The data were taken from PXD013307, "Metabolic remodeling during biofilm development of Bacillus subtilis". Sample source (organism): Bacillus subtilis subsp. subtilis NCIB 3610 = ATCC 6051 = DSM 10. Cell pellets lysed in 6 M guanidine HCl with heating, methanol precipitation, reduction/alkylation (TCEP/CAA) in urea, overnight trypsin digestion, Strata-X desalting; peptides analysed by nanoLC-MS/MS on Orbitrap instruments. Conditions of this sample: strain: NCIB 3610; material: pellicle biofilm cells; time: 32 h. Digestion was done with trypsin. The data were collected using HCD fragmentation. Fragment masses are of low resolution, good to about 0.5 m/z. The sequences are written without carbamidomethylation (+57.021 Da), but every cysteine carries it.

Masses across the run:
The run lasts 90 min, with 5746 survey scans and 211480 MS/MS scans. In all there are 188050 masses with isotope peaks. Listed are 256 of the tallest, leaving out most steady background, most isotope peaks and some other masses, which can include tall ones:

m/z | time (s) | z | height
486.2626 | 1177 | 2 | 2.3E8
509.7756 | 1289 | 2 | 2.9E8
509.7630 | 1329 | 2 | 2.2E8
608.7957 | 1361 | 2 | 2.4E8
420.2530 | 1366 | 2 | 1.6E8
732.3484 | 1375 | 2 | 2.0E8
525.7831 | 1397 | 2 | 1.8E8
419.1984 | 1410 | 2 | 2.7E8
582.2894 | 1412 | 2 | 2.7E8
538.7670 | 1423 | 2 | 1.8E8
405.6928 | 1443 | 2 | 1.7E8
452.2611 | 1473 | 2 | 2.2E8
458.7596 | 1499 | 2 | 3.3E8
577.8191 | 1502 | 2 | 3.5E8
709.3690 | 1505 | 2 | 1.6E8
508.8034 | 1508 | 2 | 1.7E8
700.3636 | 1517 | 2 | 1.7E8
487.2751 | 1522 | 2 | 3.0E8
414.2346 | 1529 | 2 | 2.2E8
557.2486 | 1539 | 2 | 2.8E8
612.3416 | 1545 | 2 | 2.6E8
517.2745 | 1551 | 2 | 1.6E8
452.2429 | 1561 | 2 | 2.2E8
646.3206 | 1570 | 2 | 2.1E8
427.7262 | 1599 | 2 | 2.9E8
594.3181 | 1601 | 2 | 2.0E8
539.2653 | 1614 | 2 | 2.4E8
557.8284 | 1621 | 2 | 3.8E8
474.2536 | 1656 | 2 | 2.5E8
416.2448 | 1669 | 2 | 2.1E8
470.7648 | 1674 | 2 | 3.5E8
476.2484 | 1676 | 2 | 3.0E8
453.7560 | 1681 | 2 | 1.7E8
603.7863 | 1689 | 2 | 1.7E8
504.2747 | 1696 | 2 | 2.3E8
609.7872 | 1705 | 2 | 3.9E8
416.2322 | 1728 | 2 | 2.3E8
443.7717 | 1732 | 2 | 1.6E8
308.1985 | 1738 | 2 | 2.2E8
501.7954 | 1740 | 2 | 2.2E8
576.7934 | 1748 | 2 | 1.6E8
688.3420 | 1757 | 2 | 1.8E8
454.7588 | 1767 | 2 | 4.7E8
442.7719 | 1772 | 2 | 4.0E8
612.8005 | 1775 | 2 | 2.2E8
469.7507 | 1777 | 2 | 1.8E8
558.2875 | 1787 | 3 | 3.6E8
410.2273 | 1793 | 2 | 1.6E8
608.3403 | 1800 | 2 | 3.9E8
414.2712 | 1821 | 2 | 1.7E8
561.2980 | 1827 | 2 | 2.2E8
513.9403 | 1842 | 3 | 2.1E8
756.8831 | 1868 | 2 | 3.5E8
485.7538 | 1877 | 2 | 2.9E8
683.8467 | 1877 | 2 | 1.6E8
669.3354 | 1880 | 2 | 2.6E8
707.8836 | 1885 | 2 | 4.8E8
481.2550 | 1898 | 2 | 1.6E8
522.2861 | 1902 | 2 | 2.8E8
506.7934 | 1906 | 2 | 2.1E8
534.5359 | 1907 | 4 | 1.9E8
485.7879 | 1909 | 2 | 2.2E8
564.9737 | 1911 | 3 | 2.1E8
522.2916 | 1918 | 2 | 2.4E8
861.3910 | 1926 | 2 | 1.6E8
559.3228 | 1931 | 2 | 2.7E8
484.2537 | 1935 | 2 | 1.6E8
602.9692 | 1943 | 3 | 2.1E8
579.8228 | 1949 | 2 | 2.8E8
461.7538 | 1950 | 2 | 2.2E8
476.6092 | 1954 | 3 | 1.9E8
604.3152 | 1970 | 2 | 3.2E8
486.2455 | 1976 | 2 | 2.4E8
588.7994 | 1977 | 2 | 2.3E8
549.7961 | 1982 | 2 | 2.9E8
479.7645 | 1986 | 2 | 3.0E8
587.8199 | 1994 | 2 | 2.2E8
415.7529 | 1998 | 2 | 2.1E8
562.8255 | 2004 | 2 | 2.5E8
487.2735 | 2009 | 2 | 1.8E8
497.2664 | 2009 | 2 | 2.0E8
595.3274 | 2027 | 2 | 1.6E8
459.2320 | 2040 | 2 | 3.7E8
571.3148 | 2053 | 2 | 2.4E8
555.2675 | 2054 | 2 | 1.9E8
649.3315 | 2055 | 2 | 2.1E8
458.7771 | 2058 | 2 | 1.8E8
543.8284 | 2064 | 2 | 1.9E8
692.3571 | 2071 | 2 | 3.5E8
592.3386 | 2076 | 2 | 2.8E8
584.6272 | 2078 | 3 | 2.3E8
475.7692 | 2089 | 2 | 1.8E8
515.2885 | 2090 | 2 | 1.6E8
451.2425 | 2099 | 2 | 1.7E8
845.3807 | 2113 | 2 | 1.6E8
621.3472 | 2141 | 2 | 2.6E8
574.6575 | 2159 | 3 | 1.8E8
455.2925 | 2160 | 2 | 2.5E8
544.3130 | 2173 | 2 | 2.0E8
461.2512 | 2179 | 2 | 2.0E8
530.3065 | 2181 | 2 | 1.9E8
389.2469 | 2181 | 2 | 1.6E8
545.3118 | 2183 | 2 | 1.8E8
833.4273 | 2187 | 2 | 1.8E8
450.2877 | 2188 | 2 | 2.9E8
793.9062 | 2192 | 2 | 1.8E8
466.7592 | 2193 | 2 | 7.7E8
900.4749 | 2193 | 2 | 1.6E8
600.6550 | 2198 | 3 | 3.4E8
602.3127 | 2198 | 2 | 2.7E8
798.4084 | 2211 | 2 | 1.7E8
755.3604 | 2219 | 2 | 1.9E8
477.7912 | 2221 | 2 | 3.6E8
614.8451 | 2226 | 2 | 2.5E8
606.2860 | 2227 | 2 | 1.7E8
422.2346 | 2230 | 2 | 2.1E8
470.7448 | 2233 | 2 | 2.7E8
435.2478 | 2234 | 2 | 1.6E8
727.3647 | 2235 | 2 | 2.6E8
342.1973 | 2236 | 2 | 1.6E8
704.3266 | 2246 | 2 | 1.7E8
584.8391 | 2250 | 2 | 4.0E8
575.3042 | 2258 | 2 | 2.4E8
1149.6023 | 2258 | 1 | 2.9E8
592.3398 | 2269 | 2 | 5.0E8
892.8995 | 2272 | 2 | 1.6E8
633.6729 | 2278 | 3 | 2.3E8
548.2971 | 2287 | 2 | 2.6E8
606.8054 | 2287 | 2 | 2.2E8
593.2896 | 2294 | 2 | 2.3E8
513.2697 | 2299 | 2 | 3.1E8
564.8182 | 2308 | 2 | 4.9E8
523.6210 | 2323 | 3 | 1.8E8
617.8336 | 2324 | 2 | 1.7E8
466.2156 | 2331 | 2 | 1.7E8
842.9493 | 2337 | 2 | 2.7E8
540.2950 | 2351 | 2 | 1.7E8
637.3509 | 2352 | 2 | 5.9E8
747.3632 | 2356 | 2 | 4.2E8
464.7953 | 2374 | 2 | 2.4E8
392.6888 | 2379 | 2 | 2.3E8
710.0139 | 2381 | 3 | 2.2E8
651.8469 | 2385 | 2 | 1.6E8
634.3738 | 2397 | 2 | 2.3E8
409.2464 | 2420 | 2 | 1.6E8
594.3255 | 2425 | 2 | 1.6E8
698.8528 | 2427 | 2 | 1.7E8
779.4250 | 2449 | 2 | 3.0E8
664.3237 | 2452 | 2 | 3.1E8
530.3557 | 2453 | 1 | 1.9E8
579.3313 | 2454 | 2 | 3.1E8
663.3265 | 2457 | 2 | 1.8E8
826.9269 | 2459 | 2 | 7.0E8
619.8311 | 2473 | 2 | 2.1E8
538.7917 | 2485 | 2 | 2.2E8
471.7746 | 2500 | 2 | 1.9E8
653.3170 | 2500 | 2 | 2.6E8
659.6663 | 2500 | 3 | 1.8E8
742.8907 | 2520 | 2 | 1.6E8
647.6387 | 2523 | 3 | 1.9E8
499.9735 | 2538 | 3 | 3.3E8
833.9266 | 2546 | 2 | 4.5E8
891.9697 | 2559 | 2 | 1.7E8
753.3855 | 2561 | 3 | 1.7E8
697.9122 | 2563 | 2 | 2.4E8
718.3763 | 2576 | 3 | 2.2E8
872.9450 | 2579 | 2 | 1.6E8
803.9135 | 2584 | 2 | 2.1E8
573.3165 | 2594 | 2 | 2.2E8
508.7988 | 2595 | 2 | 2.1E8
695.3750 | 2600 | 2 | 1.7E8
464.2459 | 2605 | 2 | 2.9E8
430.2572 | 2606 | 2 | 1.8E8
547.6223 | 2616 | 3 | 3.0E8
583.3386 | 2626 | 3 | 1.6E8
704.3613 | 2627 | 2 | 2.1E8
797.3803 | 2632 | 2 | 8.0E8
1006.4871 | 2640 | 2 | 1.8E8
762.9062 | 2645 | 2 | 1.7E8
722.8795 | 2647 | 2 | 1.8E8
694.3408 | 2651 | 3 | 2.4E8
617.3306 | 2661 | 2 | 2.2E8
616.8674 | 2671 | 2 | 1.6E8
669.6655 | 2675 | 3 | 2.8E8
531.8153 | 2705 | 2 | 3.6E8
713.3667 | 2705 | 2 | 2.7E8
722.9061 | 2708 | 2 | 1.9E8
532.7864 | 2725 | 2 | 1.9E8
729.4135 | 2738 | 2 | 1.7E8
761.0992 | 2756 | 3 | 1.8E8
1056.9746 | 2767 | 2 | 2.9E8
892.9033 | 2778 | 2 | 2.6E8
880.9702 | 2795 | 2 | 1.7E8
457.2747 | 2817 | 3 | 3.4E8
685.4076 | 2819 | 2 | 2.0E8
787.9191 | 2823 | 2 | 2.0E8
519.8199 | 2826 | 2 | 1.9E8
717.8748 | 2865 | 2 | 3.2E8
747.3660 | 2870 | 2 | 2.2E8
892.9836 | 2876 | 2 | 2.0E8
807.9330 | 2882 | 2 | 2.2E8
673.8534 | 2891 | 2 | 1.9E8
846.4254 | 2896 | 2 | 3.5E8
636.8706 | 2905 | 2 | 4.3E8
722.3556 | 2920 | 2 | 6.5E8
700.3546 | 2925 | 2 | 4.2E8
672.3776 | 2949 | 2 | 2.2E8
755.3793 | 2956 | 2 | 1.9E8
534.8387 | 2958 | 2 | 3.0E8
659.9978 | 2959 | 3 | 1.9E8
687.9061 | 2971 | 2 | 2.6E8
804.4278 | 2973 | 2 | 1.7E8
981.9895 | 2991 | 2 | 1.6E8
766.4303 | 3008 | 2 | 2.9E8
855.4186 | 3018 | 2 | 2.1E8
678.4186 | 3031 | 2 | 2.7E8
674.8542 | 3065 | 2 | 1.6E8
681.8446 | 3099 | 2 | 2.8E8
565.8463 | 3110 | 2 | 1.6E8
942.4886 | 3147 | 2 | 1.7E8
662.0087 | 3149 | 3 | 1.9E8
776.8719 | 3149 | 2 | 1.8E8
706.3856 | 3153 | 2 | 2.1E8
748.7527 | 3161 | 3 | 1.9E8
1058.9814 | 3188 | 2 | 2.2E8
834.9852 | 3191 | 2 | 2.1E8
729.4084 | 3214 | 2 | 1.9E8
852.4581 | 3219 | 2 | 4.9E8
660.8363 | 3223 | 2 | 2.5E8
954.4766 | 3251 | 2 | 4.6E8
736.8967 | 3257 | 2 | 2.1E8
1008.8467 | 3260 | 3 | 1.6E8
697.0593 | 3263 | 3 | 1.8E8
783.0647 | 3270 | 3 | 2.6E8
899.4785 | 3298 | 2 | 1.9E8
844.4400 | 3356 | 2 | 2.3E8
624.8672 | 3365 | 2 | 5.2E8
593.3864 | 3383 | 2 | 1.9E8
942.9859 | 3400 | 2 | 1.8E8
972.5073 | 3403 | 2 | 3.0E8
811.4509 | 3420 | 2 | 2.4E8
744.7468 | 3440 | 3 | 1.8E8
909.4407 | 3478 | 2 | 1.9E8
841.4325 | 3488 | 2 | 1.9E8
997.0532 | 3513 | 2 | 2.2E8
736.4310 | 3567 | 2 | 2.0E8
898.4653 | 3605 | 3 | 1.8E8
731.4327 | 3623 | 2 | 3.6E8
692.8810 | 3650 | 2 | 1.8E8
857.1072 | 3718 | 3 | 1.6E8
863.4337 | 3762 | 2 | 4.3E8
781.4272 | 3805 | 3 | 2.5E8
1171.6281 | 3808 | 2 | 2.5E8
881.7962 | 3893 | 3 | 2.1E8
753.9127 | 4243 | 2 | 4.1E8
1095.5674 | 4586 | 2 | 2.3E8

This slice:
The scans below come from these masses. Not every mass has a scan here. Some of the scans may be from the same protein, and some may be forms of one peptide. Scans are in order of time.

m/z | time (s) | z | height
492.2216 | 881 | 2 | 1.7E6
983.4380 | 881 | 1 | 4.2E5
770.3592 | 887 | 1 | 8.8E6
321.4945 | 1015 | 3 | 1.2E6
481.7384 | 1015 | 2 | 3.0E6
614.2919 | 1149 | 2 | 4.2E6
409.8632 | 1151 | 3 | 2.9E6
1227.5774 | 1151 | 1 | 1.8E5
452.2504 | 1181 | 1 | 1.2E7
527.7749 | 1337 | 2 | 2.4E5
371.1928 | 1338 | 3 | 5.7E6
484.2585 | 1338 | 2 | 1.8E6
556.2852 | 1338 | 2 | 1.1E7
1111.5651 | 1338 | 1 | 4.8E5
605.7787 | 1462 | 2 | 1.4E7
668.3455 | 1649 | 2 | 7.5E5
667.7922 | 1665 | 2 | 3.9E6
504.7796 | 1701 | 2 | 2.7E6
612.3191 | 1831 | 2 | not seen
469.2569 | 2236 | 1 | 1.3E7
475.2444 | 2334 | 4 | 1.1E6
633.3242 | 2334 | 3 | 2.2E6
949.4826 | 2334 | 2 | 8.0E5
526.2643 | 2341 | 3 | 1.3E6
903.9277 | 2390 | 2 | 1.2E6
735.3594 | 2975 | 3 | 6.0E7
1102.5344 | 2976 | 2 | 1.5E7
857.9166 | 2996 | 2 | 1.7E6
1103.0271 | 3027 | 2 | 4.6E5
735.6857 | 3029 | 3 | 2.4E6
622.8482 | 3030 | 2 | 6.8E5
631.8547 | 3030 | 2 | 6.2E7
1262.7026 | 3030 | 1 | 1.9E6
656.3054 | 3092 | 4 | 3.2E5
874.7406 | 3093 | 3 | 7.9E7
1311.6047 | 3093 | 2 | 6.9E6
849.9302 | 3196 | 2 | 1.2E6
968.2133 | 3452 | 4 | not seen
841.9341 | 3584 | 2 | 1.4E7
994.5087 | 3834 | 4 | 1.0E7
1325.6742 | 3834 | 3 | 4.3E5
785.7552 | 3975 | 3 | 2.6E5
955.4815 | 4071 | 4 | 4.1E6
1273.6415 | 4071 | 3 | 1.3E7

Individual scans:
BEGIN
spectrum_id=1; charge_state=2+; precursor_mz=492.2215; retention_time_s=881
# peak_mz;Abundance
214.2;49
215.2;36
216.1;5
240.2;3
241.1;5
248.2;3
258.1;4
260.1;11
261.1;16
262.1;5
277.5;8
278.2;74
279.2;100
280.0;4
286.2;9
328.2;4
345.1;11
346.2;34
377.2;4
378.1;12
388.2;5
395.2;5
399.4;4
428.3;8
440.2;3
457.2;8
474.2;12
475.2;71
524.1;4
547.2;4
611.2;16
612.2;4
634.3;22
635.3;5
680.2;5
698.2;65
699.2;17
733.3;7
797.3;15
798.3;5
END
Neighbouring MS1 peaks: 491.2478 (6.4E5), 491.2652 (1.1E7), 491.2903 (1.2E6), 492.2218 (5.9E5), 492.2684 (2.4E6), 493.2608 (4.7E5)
Rank 1: DAVSSEM(ox)TK [99%]
Ions assigned:
248.2,y2+
258.1,a3+
286.2,b3+
345.1,a4+
377.2,y3-H2O+
378.1,y3-NH3+
395.2,y3+
524.1,y4+
611.2,y5+
612.2,y5+ M+1
680.2,y6-H2O+
698.2,y6+
699.2,y6+ M+1
797.3,y7+
798.3,y7+ M+1

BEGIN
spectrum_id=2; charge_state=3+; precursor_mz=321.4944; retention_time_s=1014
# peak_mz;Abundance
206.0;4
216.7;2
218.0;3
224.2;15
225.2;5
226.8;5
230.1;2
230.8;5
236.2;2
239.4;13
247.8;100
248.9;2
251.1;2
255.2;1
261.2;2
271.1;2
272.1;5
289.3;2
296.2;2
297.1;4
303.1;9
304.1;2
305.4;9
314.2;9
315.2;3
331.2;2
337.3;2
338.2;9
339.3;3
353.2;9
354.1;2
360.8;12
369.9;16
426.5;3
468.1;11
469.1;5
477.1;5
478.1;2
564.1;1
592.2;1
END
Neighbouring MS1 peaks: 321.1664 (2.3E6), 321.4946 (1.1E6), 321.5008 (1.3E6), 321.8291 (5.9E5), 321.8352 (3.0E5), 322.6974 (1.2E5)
Rank 1: (pyro)-QLEDYRR [99%]
Ions assigned:
247.8,y3++
305.4,y4++
314.2,y2-NH3+
331.2,y2+
360.8,y5-H2O++
369.9,y5++
426.5,y6++

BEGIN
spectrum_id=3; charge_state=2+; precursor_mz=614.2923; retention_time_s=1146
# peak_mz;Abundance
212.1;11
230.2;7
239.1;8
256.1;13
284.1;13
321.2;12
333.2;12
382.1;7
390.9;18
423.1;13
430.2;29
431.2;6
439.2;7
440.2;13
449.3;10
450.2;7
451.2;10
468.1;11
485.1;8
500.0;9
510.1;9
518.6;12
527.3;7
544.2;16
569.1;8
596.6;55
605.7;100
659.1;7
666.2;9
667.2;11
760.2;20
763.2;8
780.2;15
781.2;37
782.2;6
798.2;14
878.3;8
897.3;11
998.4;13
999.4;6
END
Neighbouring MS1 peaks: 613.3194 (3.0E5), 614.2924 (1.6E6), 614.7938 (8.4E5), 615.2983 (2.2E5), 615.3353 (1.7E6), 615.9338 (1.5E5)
Rank 1: QTTHTDNPWK [99%]
Ions assigned:
212.1,b2-H2O+
230.2,b2+
321.2,y5-H2O++
333.2,y2+
430.2,y3+
431.2,y3+ M+1
439.2,b8-H2O++
440.2,a4+ or y7-H2O++
449.3,y7++
451.2,b4-NH3+
468.1,b4+
544.2,y4+
569.1,b5+
605.7,prec-H2O++
659.1,y5+
666.2,b6-H2O+
667.2,b6-NH3+
760.2,y6+
780.2,b7-H2O+
781.2,b7-NH3+
782.2,b7-NH3+ M+1
798.2,b7+
878.3,b8-NH3+
897.3,y7+
998.4,y8+
999.4,y8+ M+1

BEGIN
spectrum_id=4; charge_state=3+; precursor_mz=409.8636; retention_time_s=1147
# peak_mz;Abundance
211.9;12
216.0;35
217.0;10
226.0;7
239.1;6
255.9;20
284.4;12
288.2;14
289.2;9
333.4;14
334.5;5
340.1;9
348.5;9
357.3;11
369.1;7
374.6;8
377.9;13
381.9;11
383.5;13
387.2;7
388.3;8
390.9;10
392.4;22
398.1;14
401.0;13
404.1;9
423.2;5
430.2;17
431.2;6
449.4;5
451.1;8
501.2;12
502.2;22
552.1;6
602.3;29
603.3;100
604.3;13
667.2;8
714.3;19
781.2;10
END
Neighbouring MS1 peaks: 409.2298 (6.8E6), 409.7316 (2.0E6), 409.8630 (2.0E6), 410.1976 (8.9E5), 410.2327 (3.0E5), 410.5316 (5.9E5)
Same neutral mass as scan 3, in a different charge state and at about the same time. Recurring here: scan 3's y2+, y3+ and y7++.
Rank 1: QTTHTDNPWK [90%]
Ions assigned:
216.0,y3++
333.4,y2+
390.9,b7-H2O++
404.1,prec-H2O+++
430.2,y3+
431.2,y3+ M+1
449.4,y7++
451.1,b4-NH3+
552.1,b5-NH3+

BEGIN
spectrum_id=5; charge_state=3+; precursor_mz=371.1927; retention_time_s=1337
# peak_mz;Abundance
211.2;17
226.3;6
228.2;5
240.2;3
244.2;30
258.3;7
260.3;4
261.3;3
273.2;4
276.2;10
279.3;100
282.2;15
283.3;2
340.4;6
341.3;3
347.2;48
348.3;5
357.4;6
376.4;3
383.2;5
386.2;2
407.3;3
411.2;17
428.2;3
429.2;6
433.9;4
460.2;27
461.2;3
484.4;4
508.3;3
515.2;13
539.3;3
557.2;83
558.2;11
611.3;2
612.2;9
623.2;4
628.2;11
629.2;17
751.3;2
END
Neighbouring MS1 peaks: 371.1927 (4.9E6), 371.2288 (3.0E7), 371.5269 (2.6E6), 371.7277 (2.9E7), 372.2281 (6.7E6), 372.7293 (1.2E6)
Rank 1: GSTDKDTFLK [90%]
Ions assigned:
228.2,b3-H2O+
260.3,y2+
376.4,y6++
407.3,y3+
433.9,y7++
484.4,y8++
508.3,y4+
623.2,y5+
751.3,y6+

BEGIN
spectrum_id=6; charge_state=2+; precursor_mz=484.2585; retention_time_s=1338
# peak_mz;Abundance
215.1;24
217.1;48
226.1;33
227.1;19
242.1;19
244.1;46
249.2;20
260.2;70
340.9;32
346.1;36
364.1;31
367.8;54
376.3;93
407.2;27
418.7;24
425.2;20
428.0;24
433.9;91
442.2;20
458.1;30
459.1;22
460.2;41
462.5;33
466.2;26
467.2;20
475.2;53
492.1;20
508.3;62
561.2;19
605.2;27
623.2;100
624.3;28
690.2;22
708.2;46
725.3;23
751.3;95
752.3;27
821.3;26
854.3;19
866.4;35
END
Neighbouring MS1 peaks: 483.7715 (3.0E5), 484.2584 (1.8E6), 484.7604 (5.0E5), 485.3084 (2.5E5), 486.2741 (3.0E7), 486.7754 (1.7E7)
Relative to scan 5, this peptide measures about 144.05 Da lighter. The two peak together, so the shorter may have broken off the longer in the ion source. Shared peaks include that scan's y2+, y3+, y4+, y5+, y6+, y6++ and y7++.
Rank 1: TDKDTFLK [99%]
Ions assigned:
217.1,b2+
242.1,y2-H2O+
260.2,y2+
376.3,y6++
407.2,y3+
433.9,y7++
460.2,b4+
475.2,prec-H2O++
508.3,y4+
561.2,b5+
623.2,y5+
624.3,y5+ M+1
690.2,b6-H2O+
708.2,b6+
751.3,y6+
752.3,y6+ M+1
821.3,b7+
866.4,y7+

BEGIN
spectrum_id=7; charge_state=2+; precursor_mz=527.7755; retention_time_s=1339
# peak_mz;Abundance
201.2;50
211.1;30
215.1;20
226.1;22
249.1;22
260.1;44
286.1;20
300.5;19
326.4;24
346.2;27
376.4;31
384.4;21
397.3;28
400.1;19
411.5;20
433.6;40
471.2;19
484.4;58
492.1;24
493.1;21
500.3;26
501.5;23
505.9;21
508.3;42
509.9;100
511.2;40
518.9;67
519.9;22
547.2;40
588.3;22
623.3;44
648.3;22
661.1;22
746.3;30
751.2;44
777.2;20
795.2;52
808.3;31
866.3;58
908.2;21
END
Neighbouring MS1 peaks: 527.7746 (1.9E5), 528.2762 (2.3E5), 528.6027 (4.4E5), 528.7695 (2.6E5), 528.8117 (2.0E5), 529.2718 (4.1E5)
Relative to scan 5, the neutral mass is about 57.02 Da lighter. The two peak together, so the shorter may have broken off the longer in the ion source. The peaks in common include that scan's y2+, y4+, y5+, y6+, y6++, y7++ and y8++.
Rank 1: STDKDTFLK [99%]
Ions assigned:
260.1,y2+
286.1,b3-H2O+
376.4,y6++
433.6,y7++
484.4,y8++
508.3,y4+
518.9,prec-H2O++
547.2,b5+
623.3,y5+
648.3,b6+
751.2,y6+
777.2,b7-H2O+
795.2,b7+
866.3,y7+
908.2,b8+

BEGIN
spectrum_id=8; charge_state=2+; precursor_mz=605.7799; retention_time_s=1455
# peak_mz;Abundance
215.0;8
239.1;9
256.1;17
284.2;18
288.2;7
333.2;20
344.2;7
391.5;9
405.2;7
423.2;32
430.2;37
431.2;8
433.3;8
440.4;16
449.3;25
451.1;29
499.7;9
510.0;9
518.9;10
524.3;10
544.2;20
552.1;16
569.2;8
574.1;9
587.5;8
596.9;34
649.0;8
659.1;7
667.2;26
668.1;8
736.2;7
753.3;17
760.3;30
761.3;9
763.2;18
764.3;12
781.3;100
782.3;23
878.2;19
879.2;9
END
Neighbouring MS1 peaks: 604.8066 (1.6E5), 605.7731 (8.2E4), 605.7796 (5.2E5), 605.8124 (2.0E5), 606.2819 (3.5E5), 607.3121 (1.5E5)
Relative to scan 4, this peptide measures about 17.02 Da lighter. The peaks in common include scan 4's y2+, y3+ and y7++.
Rank 1: (pyro)-QTTHTDNPWK [99%]
Ions assigned:
333.2,y2+
423.2,a4+
430.2,y3+
431.2,y3+ M+1
433.3,b4-H2O+
449.3,y7++
451.1,b4+
499.7,y8++
544.2,y4+
552.1,b5+
596.9,prec-H2O++
659.1,y5+
667.2,b6+
668.1,b6+ M+1
753.3,a7+
760.3,y6+
761.3,y6+ M+1
763.2,b7-H2O+
781.3,b7+
782.3,b7+ M+1
878.2,b8+
879.2,b8+ M+1

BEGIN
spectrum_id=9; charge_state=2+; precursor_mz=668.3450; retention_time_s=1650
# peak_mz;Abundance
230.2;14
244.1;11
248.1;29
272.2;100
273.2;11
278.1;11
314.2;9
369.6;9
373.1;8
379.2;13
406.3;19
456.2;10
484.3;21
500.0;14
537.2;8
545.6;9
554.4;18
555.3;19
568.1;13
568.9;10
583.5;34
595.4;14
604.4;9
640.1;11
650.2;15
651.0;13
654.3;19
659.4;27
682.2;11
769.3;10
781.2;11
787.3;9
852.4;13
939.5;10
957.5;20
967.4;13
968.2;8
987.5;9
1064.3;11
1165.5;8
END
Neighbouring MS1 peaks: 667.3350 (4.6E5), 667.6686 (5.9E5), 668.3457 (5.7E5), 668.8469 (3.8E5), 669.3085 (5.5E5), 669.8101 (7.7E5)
Rank 1: GIK(but)DAVSSEMTK [90%]
Ions assigned:
230.2,y2-H2O+
248.1,y2+
379.2,y3+
456.2,a4+
484.3,b4+ or y9++
537.2,b5-H2O+
555.3,b5+
583.5,y10++
595.4,y5+ or b11++
640.1,y11++
654.3,b6+
659.4,prec-H2O++
682.2,y6+
781.2,y7+
852.4,y8+
939.5,b9-H2O+
957.5,b9+
967.4,y9+
968.2,y9+ M+1
1165.5,y10+

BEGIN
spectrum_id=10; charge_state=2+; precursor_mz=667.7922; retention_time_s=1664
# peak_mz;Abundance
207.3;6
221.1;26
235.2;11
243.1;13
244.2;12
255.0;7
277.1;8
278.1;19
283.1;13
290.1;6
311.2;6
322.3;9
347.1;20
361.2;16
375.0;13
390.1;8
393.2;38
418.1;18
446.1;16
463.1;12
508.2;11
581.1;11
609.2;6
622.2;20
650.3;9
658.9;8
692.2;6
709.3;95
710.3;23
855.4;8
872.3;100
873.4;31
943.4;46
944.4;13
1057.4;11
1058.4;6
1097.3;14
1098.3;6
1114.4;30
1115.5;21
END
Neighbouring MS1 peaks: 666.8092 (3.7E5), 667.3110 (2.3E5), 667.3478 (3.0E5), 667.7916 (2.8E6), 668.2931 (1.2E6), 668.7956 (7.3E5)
Rank 1: GYGNAYSNDAFR [99%]
Ions assigned:
221.1,b2+
278.1,b3+
322.3,y2+
375.0,b4-NH3+
393.2,y3+
446.1,b5-NH3+
463.1,b5+
508.2,y4+
609.2,b6-NH3+
622.2,y5+
658.9,prec-H2O++
692.2,y6-NH3+
709.3,y6+
710.3,y6+ M+1
855.4,y7-NH3+
872.3,y7+
873.4,y7+ M+1
943.4,y8+
944.4,y8+ M+1
1057.4,y9+
1058.4,y9+ M+1
1114.4,y10+
1115.5,y10+ M+1

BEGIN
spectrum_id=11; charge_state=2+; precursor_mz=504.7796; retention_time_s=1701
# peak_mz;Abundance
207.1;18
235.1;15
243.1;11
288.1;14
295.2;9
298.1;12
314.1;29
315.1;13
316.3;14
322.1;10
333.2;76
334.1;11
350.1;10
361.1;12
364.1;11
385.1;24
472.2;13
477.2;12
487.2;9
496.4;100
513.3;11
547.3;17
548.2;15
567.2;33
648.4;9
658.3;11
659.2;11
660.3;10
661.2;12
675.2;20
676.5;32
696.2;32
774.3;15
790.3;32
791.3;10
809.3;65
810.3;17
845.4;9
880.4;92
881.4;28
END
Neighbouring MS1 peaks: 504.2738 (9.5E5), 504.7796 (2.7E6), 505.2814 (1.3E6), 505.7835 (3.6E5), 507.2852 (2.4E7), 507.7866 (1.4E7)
Rank 1: KALEAYWK [99%]
Ions assigned:
295.2,b3-H2O+
333.2,y2+
513.3,b5+
567.2,y4+
658.3,b6-H2O+
676.5,b6+
696.2,y5+
809.3,y6+
810.3,y6+ M+1
845.4,b7-NH3+
880.4,y7+
881.4,y7+ M+1

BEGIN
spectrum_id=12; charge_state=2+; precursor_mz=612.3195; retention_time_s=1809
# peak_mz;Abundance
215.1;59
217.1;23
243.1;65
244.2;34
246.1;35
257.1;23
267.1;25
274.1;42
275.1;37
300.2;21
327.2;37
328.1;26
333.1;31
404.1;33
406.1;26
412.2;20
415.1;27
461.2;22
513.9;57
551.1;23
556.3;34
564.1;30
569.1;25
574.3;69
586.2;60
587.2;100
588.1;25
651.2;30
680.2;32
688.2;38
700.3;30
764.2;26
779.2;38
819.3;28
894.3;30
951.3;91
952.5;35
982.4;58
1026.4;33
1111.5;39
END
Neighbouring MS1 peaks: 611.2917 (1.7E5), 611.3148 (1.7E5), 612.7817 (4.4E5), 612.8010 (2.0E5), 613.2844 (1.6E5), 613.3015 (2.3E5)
Rank 1: no reliable match

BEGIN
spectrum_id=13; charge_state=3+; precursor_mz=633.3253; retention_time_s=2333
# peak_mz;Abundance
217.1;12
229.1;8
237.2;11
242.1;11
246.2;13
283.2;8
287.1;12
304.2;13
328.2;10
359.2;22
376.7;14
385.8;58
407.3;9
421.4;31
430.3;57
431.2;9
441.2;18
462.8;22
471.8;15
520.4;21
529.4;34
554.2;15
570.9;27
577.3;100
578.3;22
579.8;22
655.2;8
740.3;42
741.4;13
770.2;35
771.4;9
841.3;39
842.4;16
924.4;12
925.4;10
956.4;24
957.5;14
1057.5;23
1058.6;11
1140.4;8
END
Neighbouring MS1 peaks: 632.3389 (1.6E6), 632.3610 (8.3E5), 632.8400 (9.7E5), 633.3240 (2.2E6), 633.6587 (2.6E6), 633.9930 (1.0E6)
Rank 1: FRHLTDATDTYFAIAR [99%]
Ions assigned:
229.1,y2-NH3+
246.2,y2+
287.1,b2-NH3+
304.2,b2+
328.2,b5++
359.2,y3+
385.8,b6++
421.4,b7++ or y7++
430.3,y4+
431.2,y4+ M+1
441.2,b3+
462.8,b8-H2O++
471.8,b8++
520.4,b9-H2O++ or y9-H2O++
529.4,y9++ or b9++
554.2,b4+
570.9,b10-H2O++
577.3,y5+
578.3,y5+ M+1
579.8,b10++
655.2,b5+
740.3,y6+
741.4,y6+ M+1
770.2,b6+ or b13++
841.3,b7+ or y7+
924.4,b8-H2O+
956.4,y8+
957.5,y8+ M+1
1057.5,y9+ or b9+
1140.4,b10-H2O+

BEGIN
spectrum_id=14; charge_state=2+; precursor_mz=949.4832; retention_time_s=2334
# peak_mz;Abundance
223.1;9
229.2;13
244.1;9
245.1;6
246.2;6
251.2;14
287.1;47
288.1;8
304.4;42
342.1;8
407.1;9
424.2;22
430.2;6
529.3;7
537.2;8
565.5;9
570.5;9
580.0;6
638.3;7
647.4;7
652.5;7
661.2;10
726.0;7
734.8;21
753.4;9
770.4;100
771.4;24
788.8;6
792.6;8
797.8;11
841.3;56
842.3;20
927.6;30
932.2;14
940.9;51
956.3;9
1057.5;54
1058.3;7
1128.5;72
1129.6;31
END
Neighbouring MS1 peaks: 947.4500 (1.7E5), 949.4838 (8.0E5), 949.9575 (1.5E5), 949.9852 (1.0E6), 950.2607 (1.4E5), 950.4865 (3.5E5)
The same neutral mass as scan 13, in a different charge state and at about the same time. Shared peaks include scan 13's b10++, y4+ and y8+.
Rank 1: FRHLTDATDTYFAIAR [99%]
Ions assigned:
229.2,y2-NH3+
287.1,b2-NH3+
342.1,y3-NH3+
424.2,b3-NH3+
430.2,y4+
537.2,b4-NH3+
580.0,b10++
638.3,b5-NH3+
661.2,b11++
734.8,b12++
753.4,b6-NH3+
770.4,b6+
771.4,b6+ M+1
788.8,y14-H2O++
797.8,y14++
841.3,y7+ or b7+
940.9,prec-H2O++
956.3,y8+
1057.5,y9+
1058.3,y9+ M+1
1128.5,y10+
1129.6,y10+ M+1

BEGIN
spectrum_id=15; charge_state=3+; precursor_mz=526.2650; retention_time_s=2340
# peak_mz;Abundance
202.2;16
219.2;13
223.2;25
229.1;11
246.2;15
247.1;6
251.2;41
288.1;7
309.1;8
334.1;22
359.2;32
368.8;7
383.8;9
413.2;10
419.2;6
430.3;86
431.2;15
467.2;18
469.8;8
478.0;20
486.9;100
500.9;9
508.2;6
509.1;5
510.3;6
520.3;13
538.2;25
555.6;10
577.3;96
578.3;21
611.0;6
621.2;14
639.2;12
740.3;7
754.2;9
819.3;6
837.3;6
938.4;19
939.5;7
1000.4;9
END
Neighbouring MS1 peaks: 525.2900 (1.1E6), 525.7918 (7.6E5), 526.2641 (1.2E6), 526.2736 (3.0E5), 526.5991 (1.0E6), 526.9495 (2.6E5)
Rank 1: not identified

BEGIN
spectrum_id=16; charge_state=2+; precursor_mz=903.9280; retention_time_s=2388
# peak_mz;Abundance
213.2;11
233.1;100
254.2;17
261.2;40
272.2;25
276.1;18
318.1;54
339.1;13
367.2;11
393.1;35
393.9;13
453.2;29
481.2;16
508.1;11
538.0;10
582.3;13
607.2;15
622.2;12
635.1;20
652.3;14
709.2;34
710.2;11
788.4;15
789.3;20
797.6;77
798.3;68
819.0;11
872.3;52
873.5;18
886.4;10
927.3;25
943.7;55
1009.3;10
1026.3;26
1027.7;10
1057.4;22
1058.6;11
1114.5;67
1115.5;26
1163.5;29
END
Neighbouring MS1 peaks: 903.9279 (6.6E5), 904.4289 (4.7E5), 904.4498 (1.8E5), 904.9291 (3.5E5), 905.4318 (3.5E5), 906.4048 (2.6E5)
Against scan 10, the neutral mass is about 472.27 Da heavier. Shared peaks include scan 10's y3+, y4+, y5+, y6+, y7+, y9+ and y10+.
Rank 1: LVPYGYGNAYSNDAFR [99%]
Ions assigned:
213.2,b2+
393.1,y3+
393.9,y3+ M+1
508.1,y4+
622.2,y5+
709.2,y6+
710.2,y6+ M+1
797.6,y14++
872.3,y7+
873.5,y7+ M+1
1057.4,y9+
1114.5,y10+
1115.5,y10+ M+1

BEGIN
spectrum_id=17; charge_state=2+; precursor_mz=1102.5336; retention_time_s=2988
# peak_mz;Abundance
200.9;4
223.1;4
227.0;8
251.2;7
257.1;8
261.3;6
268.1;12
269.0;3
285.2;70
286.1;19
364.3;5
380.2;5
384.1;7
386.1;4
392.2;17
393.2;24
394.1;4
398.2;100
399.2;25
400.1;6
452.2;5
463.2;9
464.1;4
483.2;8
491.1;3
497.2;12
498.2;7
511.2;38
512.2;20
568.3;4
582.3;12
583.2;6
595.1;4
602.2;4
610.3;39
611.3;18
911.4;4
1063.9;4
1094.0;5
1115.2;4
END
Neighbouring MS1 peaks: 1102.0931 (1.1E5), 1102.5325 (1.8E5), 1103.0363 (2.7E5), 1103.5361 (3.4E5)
Rank 1: FHLLVPYGYGNAYSNDAFR [90%]
Ions assigned:
257.1,a2+
268.1,b2-NH3+
285.2,b2+
380.2,b3-H2O+
393.2,y3+
394.1,y3+ M+1
398.2,b3+
399.2,b3+ M+1
483.2,a4+
491.1,y4-NH3+
511.2,b4+
582.3,a5+
610.3,b5+
611.3,b5+ M+1

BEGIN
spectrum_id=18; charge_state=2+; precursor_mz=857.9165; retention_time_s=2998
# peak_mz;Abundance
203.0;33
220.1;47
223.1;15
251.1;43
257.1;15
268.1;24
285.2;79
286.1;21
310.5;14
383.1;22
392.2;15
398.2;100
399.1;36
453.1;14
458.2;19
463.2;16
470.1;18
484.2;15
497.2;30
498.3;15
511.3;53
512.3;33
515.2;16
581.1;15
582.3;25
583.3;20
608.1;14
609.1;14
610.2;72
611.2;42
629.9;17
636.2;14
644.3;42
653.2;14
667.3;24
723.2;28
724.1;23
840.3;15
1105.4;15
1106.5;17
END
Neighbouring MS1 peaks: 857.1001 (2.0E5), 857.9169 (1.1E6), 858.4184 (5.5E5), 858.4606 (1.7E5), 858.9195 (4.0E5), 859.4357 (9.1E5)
Compared with scan 17, this peptide measures about 489.23 Da lighter. The peaks in common include that scan's b2+, b3+, b4+ and b5+.
Rank 1: FHLLVPYGYGNAYSN [90%]
Ions assigned:
203.0,y2-NH3+
220.1,y2+
257.1,a2+
268.1,b2-NH3+
285.2,b2+
383.1,y3+
398.2,b3+
399.1,b3+ M+1
511.3,b4+
582.3,a5+
610.2,b5+
1105.4,y10+

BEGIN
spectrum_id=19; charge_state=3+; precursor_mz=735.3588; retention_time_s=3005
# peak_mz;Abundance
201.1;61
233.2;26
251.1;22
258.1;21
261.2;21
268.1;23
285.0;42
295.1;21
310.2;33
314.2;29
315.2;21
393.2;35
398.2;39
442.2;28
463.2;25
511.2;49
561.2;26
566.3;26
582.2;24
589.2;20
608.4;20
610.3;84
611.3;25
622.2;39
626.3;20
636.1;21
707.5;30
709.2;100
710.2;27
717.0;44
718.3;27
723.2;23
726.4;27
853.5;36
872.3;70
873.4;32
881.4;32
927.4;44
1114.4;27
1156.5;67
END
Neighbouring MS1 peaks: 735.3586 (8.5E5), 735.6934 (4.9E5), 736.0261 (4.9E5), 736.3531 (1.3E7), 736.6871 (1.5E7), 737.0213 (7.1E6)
The same neutral mass as scan 17, at another charge and at about the same time. Shared peaks include scan 17's b2+, b3+, b4+, b5+ and y3+.
Rank 1: FHLLVPYGYGNAYSNDAFR [99%]
Ions assigned:
285.0,b2+
393.2,y3+
398.2,b3+
511.2,b4+
610.3,b5+
611.3,b5+ M+1
622.2,y5+
709.2,y6+
710.2,y6+ M+1
872.3,y7+
873.4,y7+ M+1
927.4,b8+
1114.4,y10+

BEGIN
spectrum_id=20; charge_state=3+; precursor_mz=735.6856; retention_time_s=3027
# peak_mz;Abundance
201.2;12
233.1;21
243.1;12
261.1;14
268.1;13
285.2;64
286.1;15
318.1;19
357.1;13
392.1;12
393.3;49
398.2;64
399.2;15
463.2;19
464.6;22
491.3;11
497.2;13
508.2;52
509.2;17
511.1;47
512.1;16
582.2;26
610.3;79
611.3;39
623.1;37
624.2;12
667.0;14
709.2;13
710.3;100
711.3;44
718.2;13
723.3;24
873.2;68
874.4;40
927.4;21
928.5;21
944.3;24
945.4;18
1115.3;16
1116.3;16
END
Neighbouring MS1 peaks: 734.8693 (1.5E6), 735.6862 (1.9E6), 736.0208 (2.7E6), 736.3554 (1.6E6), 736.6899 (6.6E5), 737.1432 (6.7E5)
Compared with scan 19, this peptide measures about 0.98 Da heavier. Shared peaks include that scan's b2+, b3+, b4+, b5+, b8+ and y3+.
Rank 1: FHLLVPYGYGNAYSN(deam)DAFR [95%]
Ions assigned:
285.2,b2+
393.3,y3+
398.2,b3+
399.2,b3+ M+1
464.6,b8++
508.2,y4+
509.2,y4+ M+1
511.1,b4+
512.1,b4+ M+1
582.2,a5+
610.3,b5+
611.3,b5+ M+1
623.1,y5+
624.2,y5+ M+1
667.0,b12++
710.3,y6+
711.3,y6+ M+1
873.2,y7+
874.4,y7+ M+1
927.4,b8+
944.3,y8+
945.4,y8+ M+1
1115.3,y10+

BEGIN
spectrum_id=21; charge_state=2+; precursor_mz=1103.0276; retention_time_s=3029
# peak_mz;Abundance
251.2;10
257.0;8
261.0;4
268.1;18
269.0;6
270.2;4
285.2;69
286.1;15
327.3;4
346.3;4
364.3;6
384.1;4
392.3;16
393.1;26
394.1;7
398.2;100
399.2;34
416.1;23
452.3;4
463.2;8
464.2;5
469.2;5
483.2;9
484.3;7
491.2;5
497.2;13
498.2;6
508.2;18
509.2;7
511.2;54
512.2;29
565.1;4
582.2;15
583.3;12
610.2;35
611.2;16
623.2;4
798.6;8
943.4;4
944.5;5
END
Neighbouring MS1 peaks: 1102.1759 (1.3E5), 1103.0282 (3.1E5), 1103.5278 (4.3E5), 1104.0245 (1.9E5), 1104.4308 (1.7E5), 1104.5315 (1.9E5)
Same neutral mass as scan 20, at another charge and at about the same time. Recurring here: scan 20's b2+, b3+, b4+, b5+, y3+, y4+, y5+ and y8+.
Rank 1: FHLLVPYGYGNAYSN(deam)DAFR [85%]
Ions assigned:
257.0,a2+
268.1,b2-NH3+
285.2,b2+
393.1,y3+
394.1,y3+ M+1
398.2,b3+
399.2,b3+ M+1
483.2,a4+
491.2,y4-NH3+
508.2,y4+
509.2,y4+ M+1
511.2,b4+
610.2,b5+
611.2,b5+ M+1
623.2,y5+
944.5,y8+

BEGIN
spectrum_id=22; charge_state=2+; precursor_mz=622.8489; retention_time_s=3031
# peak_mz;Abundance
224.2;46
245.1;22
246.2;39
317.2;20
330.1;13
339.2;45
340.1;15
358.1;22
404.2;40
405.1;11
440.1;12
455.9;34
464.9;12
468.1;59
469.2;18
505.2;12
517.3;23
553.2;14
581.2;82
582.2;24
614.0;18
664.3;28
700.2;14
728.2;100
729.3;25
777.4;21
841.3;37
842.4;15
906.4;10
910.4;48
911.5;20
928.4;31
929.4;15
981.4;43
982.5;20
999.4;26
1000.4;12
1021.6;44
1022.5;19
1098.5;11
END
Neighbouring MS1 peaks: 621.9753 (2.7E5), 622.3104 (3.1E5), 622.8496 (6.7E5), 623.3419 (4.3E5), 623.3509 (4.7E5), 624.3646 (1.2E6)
Rank 1: QID(-h2o)ELFLSAVK [35%]; else QIDE(-h2o)LFLSAVK [10%]
Ions assigned for the leading candidate:
224.2,b2-H2O+
246.2,y2+
317.2,y3+
339.2,b3+
404.2,y4+
405.1,y4+ M+1
440.1,a4+
468.1,b4+
469.2,b4+ M+1
517.3,y5+
581.2,b5+
582.2,b5+ M+1
614.0,prec-H2O++
664.3,y6+
728.2,b6+
729.3,b6+ M+1
777.4,y7+
841.3,b7+
842.4,b7+ M+1
906.4,y8+
910.4,b8-H2O+
911.5,b8-H2O+ M+1
928.4,b8+
929.4,b8+ M+1
981.4,b9-H2O+
982.5,b9-H2O+ M+1
999.4,b9+
1000.4,b9+ M+1
1098.5,b10+

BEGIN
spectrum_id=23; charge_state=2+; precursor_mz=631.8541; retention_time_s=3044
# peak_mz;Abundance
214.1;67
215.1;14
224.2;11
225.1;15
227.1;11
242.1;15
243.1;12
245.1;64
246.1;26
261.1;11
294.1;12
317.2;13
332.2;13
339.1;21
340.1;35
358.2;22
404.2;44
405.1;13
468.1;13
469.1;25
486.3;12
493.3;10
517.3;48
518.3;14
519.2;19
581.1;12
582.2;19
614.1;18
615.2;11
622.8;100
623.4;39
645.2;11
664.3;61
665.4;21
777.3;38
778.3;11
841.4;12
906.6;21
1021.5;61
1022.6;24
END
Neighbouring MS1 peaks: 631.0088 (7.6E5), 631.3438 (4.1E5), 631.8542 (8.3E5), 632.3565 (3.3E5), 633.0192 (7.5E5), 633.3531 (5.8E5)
Rank 1: QIDELFLSAVK [99%]
Ions assigned:
214.1,a2+
224.2,b2-H2O+
225.1,b2-NH3+
242.1,b2+
317.2,y3+
339.1,b3-H2O+
340.1,b3-NH3+
404.2,y4+
405.1,y4+ M+1
468.1,b4-H2O+
469.1,b4-NH3+
517.3,y5+
518.3,y5+ M+1
582.2,b5-NH3+
622.8,prec-H2O++
664.3,y6+
665.4,y6+ M+1
777.3,y7+
778.3,y7+ M+1
841.4,b7-H2O+
906.6,y8+
1021.5,y9+
1022.6,y9+ M+1

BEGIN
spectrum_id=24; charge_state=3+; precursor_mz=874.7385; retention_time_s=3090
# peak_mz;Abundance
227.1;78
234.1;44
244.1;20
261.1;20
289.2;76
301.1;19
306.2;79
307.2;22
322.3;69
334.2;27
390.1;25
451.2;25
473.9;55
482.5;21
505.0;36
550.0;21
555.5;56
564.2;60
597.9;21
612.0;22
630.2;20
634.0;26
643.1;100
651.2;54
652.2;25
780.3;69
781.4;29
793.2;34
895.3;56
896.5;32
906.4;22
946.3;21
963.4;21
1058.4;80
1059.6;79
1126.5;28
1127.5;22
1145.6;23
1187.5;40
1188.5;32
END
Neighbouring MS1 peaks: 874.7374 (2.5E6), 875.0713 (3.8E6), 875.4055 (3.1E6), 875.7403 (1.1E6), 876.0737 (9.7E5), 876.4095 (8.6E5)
Rank 1: WFNTNYHYIVPEYDESIEFR [99%]
Ions assigned:
306.2,a2+
322.3,y2+
334.2,b2+
451.2,y3+
482.5,b7++
564.2,y4+ or b8++
643.1,y10++
651.2,y5+
652.2,y5+ M+1
780.3,y6+
781.4,y6+ M+1
895.3,y7+
896.5,y7+ M+1
946.3,b7-NH3+
963.4,b7+
1058.4,y8+
1126.5,b8+
1127.5,b8+ M+1
1187.5,y9+
1188.5,y9+ M+1

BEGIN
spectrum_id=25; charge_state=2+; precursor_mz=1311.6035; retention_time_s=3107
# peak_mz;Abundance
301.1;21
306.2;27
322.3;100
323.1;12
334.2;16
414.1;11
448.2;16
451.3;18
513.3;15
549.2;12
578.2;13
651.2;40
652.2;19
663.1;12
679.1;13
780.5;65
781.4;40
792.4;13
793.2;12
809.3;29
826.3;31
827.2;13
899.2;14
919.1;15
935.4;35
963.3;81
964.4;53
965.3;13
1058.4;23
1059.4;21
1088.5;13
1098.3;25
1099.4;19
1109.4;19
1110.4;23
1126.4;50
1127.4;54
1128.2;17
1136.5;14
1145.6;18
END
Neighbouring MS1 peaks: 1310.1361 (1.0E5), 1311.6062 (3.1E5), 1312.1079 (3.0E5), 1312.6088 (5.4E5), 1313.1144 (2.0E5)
The same neutral mass as scan 24, in a different charge state and at about the same time. The peaks in common include that scan's b2+, b7+, b8+, y2+, y3+, y5+, y6+ and y8+.
Rank 1: WFNTNYHYIVPEYDESIEFR [99%]
Ions assigned:
306.2,a2+
322.3,y2+
334.2,b2+
448.2,b3+
451.3,y3+
549.2,b4+
651.2,y5+
652.2,y5+ M+1
663.1,b5+
780.5,y6+
781.4,y6+ M+1
809.3,b6-NH3+
826.3,b6+
827.2,b6+ M+1
935.4,a7+
963.3,b7+
964.4,b7+ M+1
1058.4,y8+
1109.4,b8-NH3+
1126.4,b8+

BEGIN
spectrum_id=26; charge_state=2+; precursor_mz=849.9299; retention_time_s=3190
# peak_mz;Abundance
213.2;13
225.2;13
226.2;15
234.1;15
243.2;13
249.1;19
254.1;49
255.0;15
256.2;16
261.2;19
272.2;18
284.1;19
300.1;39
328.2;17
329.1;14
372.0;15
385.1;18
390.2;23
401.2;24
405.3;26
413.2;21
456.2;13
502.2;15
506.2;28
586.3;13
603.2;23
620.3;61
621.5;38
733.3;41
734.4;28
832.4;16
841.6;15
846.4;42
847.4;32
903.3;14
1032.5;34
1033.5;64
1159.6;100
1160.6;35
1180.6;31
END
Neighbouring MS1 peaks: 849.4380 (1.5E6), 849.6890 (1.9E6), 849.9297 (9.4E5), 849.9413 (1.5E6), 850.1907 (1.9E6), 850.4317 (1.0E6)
Rank 1: GTIM(ox)TFWLINTGNSK [99%]
Ions assigned:
234.1,y2+
254.1,b3-H2O+
272.2,b3+
401.2,b4-H2O+
405.3,y4+
502.2,b5-H2O+
506.2,y5+
603.2,y6-NH3+
620.3,y6+
733.3,y7+
846.4,y8+
1032.5,y9+

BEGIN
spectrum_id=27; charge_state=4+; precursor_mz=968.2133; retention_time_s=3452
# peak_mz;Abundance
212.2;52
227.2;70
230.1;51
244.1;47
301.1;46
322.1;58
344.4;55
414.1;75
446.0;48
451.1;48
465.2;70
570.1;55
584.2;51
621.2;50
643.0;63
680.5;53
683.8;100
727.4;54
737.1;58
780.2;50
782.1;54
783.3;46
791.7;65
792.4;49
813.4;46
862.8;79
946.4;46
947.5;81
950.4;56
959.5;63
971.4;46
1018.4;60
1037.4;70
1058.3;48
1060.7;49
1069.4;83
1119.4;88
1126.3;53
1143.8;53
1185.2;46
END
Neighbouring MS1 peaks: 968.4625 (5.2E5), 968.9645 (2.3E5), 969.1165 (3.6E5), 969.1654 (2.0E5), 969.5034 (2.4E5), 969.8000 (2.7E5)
Rank 1: GIKDAVSSEMTKWFNTNYHYIVPEYDESIEFR with an M+1 precursor [85%]
Ions assigned:
322.1,y2+
414.1,b4+
451.1,y3+
584.2,b6+
780.2,y6+
1018.4,b10+
1037.4,y16++ or b18++
1058.3,y8+
1119.4,b11+

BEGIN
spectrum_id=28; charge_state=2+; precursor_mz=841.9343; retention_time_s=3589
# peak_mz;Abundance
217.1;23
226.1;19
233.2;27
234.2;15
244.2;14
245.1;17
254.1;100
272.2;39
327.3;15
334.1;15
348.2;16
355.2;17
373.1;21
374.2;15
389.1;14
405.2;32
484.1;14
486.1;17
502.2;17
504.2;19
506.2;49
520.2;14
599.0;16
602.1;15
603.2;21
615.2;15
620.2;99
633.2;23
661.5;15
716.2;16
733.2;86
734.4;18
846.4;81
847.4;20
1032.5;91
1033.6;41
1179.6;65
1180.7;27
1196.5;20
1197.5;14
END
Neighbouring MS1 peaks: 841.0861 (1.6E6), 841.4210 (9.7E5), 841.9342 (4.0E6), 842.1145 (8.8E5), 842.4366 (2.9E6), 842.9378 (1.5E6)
Compared with scan 26, the neutral mass is about 15.99 Da lighter. Shared peaks include scan 26's b3+, y4+, y5+, y6+, y7+, y8+ and y9+.
Rank 1: GTIMTFWLINTGNSK [98%]
Ions assigned:
217.1,y2-NH3+
244.2,a3+
254.1,b3-H2O+
272.2,b3+
348.2,y3+
405.2,y4+
486.1,b5-H2O+
504.2,b5+
506.2,y5+
603.2,y6-NH3+
620.2,y6+
633.2,b6-H2O+
733.2,y7+
734.4,y7+ M+1
846.4,y8+
847.4,y8+ M+1
1032.5,y9+
1033.6,y9+ M+1
1179.6,y10+
1180.7,y10+ M+1

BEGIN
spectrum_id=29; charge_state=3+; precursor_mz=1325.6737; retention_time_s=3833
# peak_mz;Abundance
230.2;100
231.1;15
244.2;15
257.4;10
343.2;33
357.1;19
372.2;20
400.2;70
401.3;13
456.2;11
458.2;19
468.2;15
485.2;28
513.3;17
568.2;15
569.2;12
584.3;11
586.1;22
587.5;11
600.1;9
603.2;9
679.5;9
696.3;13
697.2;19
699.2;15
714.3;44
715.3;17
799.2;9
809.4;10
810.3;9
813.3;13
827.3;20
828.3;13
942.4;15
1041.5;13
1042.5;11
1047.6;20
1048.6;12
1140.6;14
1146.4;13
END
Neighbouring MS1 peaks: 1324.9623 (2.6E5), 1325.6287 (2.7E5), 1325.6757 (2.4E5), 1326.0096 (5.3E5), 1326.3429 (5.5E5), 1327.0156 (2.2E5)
Rank 1: TQIDQQIDVVPVSDFTQYDHVLDTAVSFNWIPKR [90%]
Ions assigned:
230.2,b2+
257.4,y4++
343.2,b3+
400.2,y3+
401.3,y3+ M+1
458.2,b4+
513.3,y4+
568.2,b5-H2O+
586.1,b5+
696.3,b6-H2O+
697.2,b6-NH3+
714.3,b6+
715.3,b6+ M+1
809.4,b7-H2O+
813.3,y20+++ or y6+
827.3,b7+
828.3,b7+ M+1
942.4,b8+
1041.5,b9+
1047.6,y8+
1048.6,y8+ M+1
1140.6,b10+

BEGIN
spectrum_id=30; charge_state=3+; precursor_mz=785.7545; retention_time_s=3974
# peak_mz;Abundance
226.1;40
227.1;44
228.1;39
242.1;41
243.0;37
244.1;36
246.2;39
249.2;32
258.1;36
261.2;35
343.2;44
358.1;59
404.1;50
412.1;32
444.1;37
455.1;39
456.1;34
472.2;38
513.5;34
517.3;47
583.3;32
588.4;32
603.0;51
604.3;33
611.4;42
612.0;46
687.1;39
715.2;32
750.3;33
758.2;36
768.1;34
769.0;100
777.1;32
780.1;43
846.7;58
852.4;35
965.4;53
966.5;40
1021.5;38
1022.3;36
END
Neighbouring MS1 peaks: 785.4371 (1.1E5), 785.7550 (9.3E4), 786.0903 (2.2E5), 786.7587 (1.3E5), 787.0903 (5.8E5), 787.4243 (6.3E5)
Compared with scan 23, the neutral mass is about 1092.55 Da heavier. Recurring here: scan 23's y4+, y5+ and y9+.
Rank 1: GSTDKDTFLKQIDELFLSAVK [99%]
Ions assigned:
246.2,y2+
404.1,y4+
517.3,y5+
611.4,b11++
846.7,b15++
852.4,b8+
965.4,b9+
966.5,b9+ M+1
1021.5,y9+

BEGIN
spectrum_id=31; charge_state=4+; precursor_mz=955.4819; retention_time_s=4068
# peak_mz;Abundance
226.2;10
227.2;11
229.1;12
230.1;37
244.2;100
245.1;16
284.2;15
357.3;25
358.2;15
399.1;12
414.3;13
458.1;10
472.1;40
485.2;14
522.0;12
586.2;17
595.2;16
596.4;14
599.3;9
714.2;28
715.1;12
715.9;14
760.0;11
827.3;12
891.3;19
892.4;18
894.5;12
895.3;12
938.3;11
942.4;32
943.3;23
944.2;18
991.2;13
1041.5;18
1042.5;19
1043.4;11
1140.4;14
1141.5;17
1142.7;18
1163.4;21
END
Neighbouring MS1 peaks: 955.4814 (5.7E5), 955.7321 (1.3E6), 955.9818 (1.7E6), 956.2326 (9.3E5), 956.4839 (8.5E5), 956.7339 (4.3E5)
Against scan 29, the neutral mass is about 156.10 Da lighter. Shared peaks include scan 29's b2+, b4+, b5+, b6+, b7+, b8+, b9+ and b10+. Moved by the same mass: scan 29's y3+ to 244.2 (y2+ here), y4+ to 357.3 (y3+ here), y8+ to 891.3 (y7+ here).
Rank 1: TQIDQQIDVVPVSDFTQYDHVLDTAVSFNWIPK [90%]
Ions assigned:
230.1,b2+
244.2,y2+
357.3,y3+
458.1,b4+
472.1,b8++
586.2,b5+
714.2,b6+
715.1,b6+ M+1
827.3,b7+
891.3,y7+
942.4,b8+
943.3,b8+ M+1
1041.5,b9+
1140.4,b10+
1141.5,y19++

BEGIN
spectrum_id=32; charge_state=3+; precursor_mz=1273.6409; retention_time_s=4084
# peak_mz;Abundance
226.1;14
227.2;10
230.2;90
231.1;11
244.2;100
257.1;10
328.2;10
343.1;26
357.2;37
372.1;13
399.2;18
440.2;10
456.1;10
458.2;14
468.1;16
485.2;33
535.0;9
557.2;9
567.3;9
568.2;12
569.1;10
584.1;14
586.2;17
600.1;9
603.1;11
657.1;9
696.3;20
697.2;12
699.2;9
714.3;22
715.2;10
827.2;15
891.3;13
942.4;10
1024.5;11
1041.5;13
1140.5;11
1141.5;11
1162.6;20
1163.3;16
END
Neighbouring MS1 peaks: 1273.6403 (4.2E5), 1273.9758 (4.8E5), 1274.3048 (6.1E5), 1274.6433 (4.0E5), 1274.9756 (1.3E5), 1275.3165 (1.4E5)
Same neutral mass as scan 31, in a different charge state and at about the same time. Recurring here: scan 31's b6+, b8+, b9+, b10+, y2+, y3+, y7+ and y19++.
Rank 1: TQIDQQIDVVPVSDFTQYDHVLDTAVSFNWIPK [99%]
Ions assigned:
226.1,y2-H2O+
230.2,b2+
244.2,y2+
343.1,b3+
357.2,y3+
440.2,b4-H2O+
458.2,b4+
568.2,b5-H2O+
586.2,b5+
696.3,b6-H2O+
714.3,b6+
715.2,b6+ M+1
891.3,y7+
942.4,b8+
1024.5,b9-NH3+
1041.5,b9+
1140.5,b10+
1141.5,y19++
1162.6,y10+

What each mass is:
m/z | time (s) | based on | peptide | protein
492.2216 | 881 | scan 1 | DAVSSEM(ox)TK | metE
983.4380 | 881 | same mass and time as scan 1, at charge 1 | DAVSSEM(ox)TK | metE
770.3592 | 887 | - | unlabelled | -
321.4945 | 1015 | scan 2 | (pyro)-QLEDYRR | metE
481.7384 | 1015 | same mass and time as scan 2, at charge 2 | (pyro)-QLEDYRR | metE
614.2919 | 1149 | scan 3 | QTTHTDNPWK | yybN
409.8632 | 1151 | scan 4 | QTTHTDNPWK | yybN
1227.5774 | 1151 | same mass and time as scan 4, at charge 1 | QTTHTDNPWK | yybN
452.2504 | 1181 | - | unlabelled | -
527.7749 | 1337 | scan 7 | STDKDTFLK | metE
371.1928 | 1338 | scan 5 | GSTDKDTFLK | metE
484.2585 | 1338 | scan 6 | TDKDTFLK | metE
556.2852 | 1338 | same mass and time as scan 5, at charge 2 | GSTDKDTFLK | metE
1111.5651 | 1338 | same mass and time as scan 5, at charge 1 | GSTDKDTFLK | metE
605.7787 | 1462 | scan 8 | (pyro)-QTTHTDNPWK | yybN
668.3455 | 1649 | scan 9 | GIK(but)DAVSSEMTK | metE
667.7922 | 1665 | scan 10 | GYGNAYSNDAFR | yybN
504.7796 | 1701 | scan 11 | KALEAYWK | metE
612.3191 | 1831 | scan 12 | unlabelled | -
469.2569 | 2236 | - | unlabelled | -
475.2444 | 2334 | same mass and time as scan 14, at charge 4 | FRHLTDATDTYFAIAR | metE
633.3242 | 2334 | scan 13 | FRHLTDATDTYFAIAR | metE
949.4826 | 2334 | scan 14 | FRHLTDATDTYFAIAR | metE
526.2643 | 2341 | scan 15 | unlabelled | -
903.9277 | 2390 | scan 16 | LVPYGYGNAYSNDAFR | yybN
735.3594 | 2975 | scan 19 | FHLLVPYGYGNAYSNDAFR | yybN
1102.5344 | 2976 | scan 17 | FHLLVPYGYGNAYSNDAFR | yybN
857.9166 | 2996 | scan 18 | FHLLVPYGYGNAYSN | yybN
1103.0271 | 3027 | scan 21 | FHLLVPYGYGNAYSN(deam)DAFR | yybN
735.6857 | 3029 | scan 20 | FHLLVPYGYGNAYSN(deam)DAFR | yybN
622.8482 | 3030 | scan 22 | QID(-h2o)ELFLSAVK (only a guess) | metE, if the peptide is right
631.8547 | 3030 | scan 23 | QIDELFLSAVK | metE
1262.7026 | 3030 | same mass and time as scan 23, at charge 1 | QIDELFLSAVK | metE
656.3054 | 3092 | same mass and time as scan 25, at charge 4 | WFNTNYHYIVPEYDESIEFR | metE
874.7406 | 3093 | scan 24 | WFNTNYHYIVPEYDESIEFR | metE
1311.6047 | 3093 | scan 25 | WFNTNYHYIVPEYDESIEFR | metE
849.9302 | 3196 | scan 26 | GTIM(ox)TFWLINTGNSK | yybN
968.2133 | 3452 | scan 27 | GIKDAVSSEMTKWFNTNYHYIVPEYDESIEFR with an M+1 precursor | metE
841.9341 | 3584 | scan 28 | GTIMTFWLINTGNSK | yybN
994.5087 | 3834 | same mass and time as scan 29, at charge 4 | TQIDQQIDVVPVSDFTQYDHVLDTAVSFNWIPKR | metE
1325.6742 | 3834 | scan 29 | TQIDQQIDVVPVSDFTQYDHVLDTAVSFNWIPKR | metE
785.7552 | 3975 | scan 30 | GSTDKDTFLKQIDELFLSAVK | metE
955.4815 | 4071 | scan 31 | TQIDQQIDVVPVSDFTQYDHVLDTAVSFNWIPK | metE
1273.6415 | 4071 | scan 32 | TQIDQQIDVVPVSDFTQYDHVLDTAVSFNWIPK | metE

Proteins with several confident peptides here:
- Scans 1, 2, 5, 6, 7, 9, 11, 13, 14, 23, 24, 25, 27, 29, 30, 31 and 32: 14 peptides of 5-methyltetrahydropteroyltriglutamate--homocysteine methyltransferase (metE, P80877). These scans cover residues 22-132 and 138-144 of its 762 residues. Scan 22 may belong here too.
- Scans 3, 4, 8, 10, 16, 17, 18, 19, 20, 21, 26 and 28: 6 peptides of Uncharacterized protein YybN (yybN, P37490). These scans cover residues 37-65 and 76-90 of its 145 residues.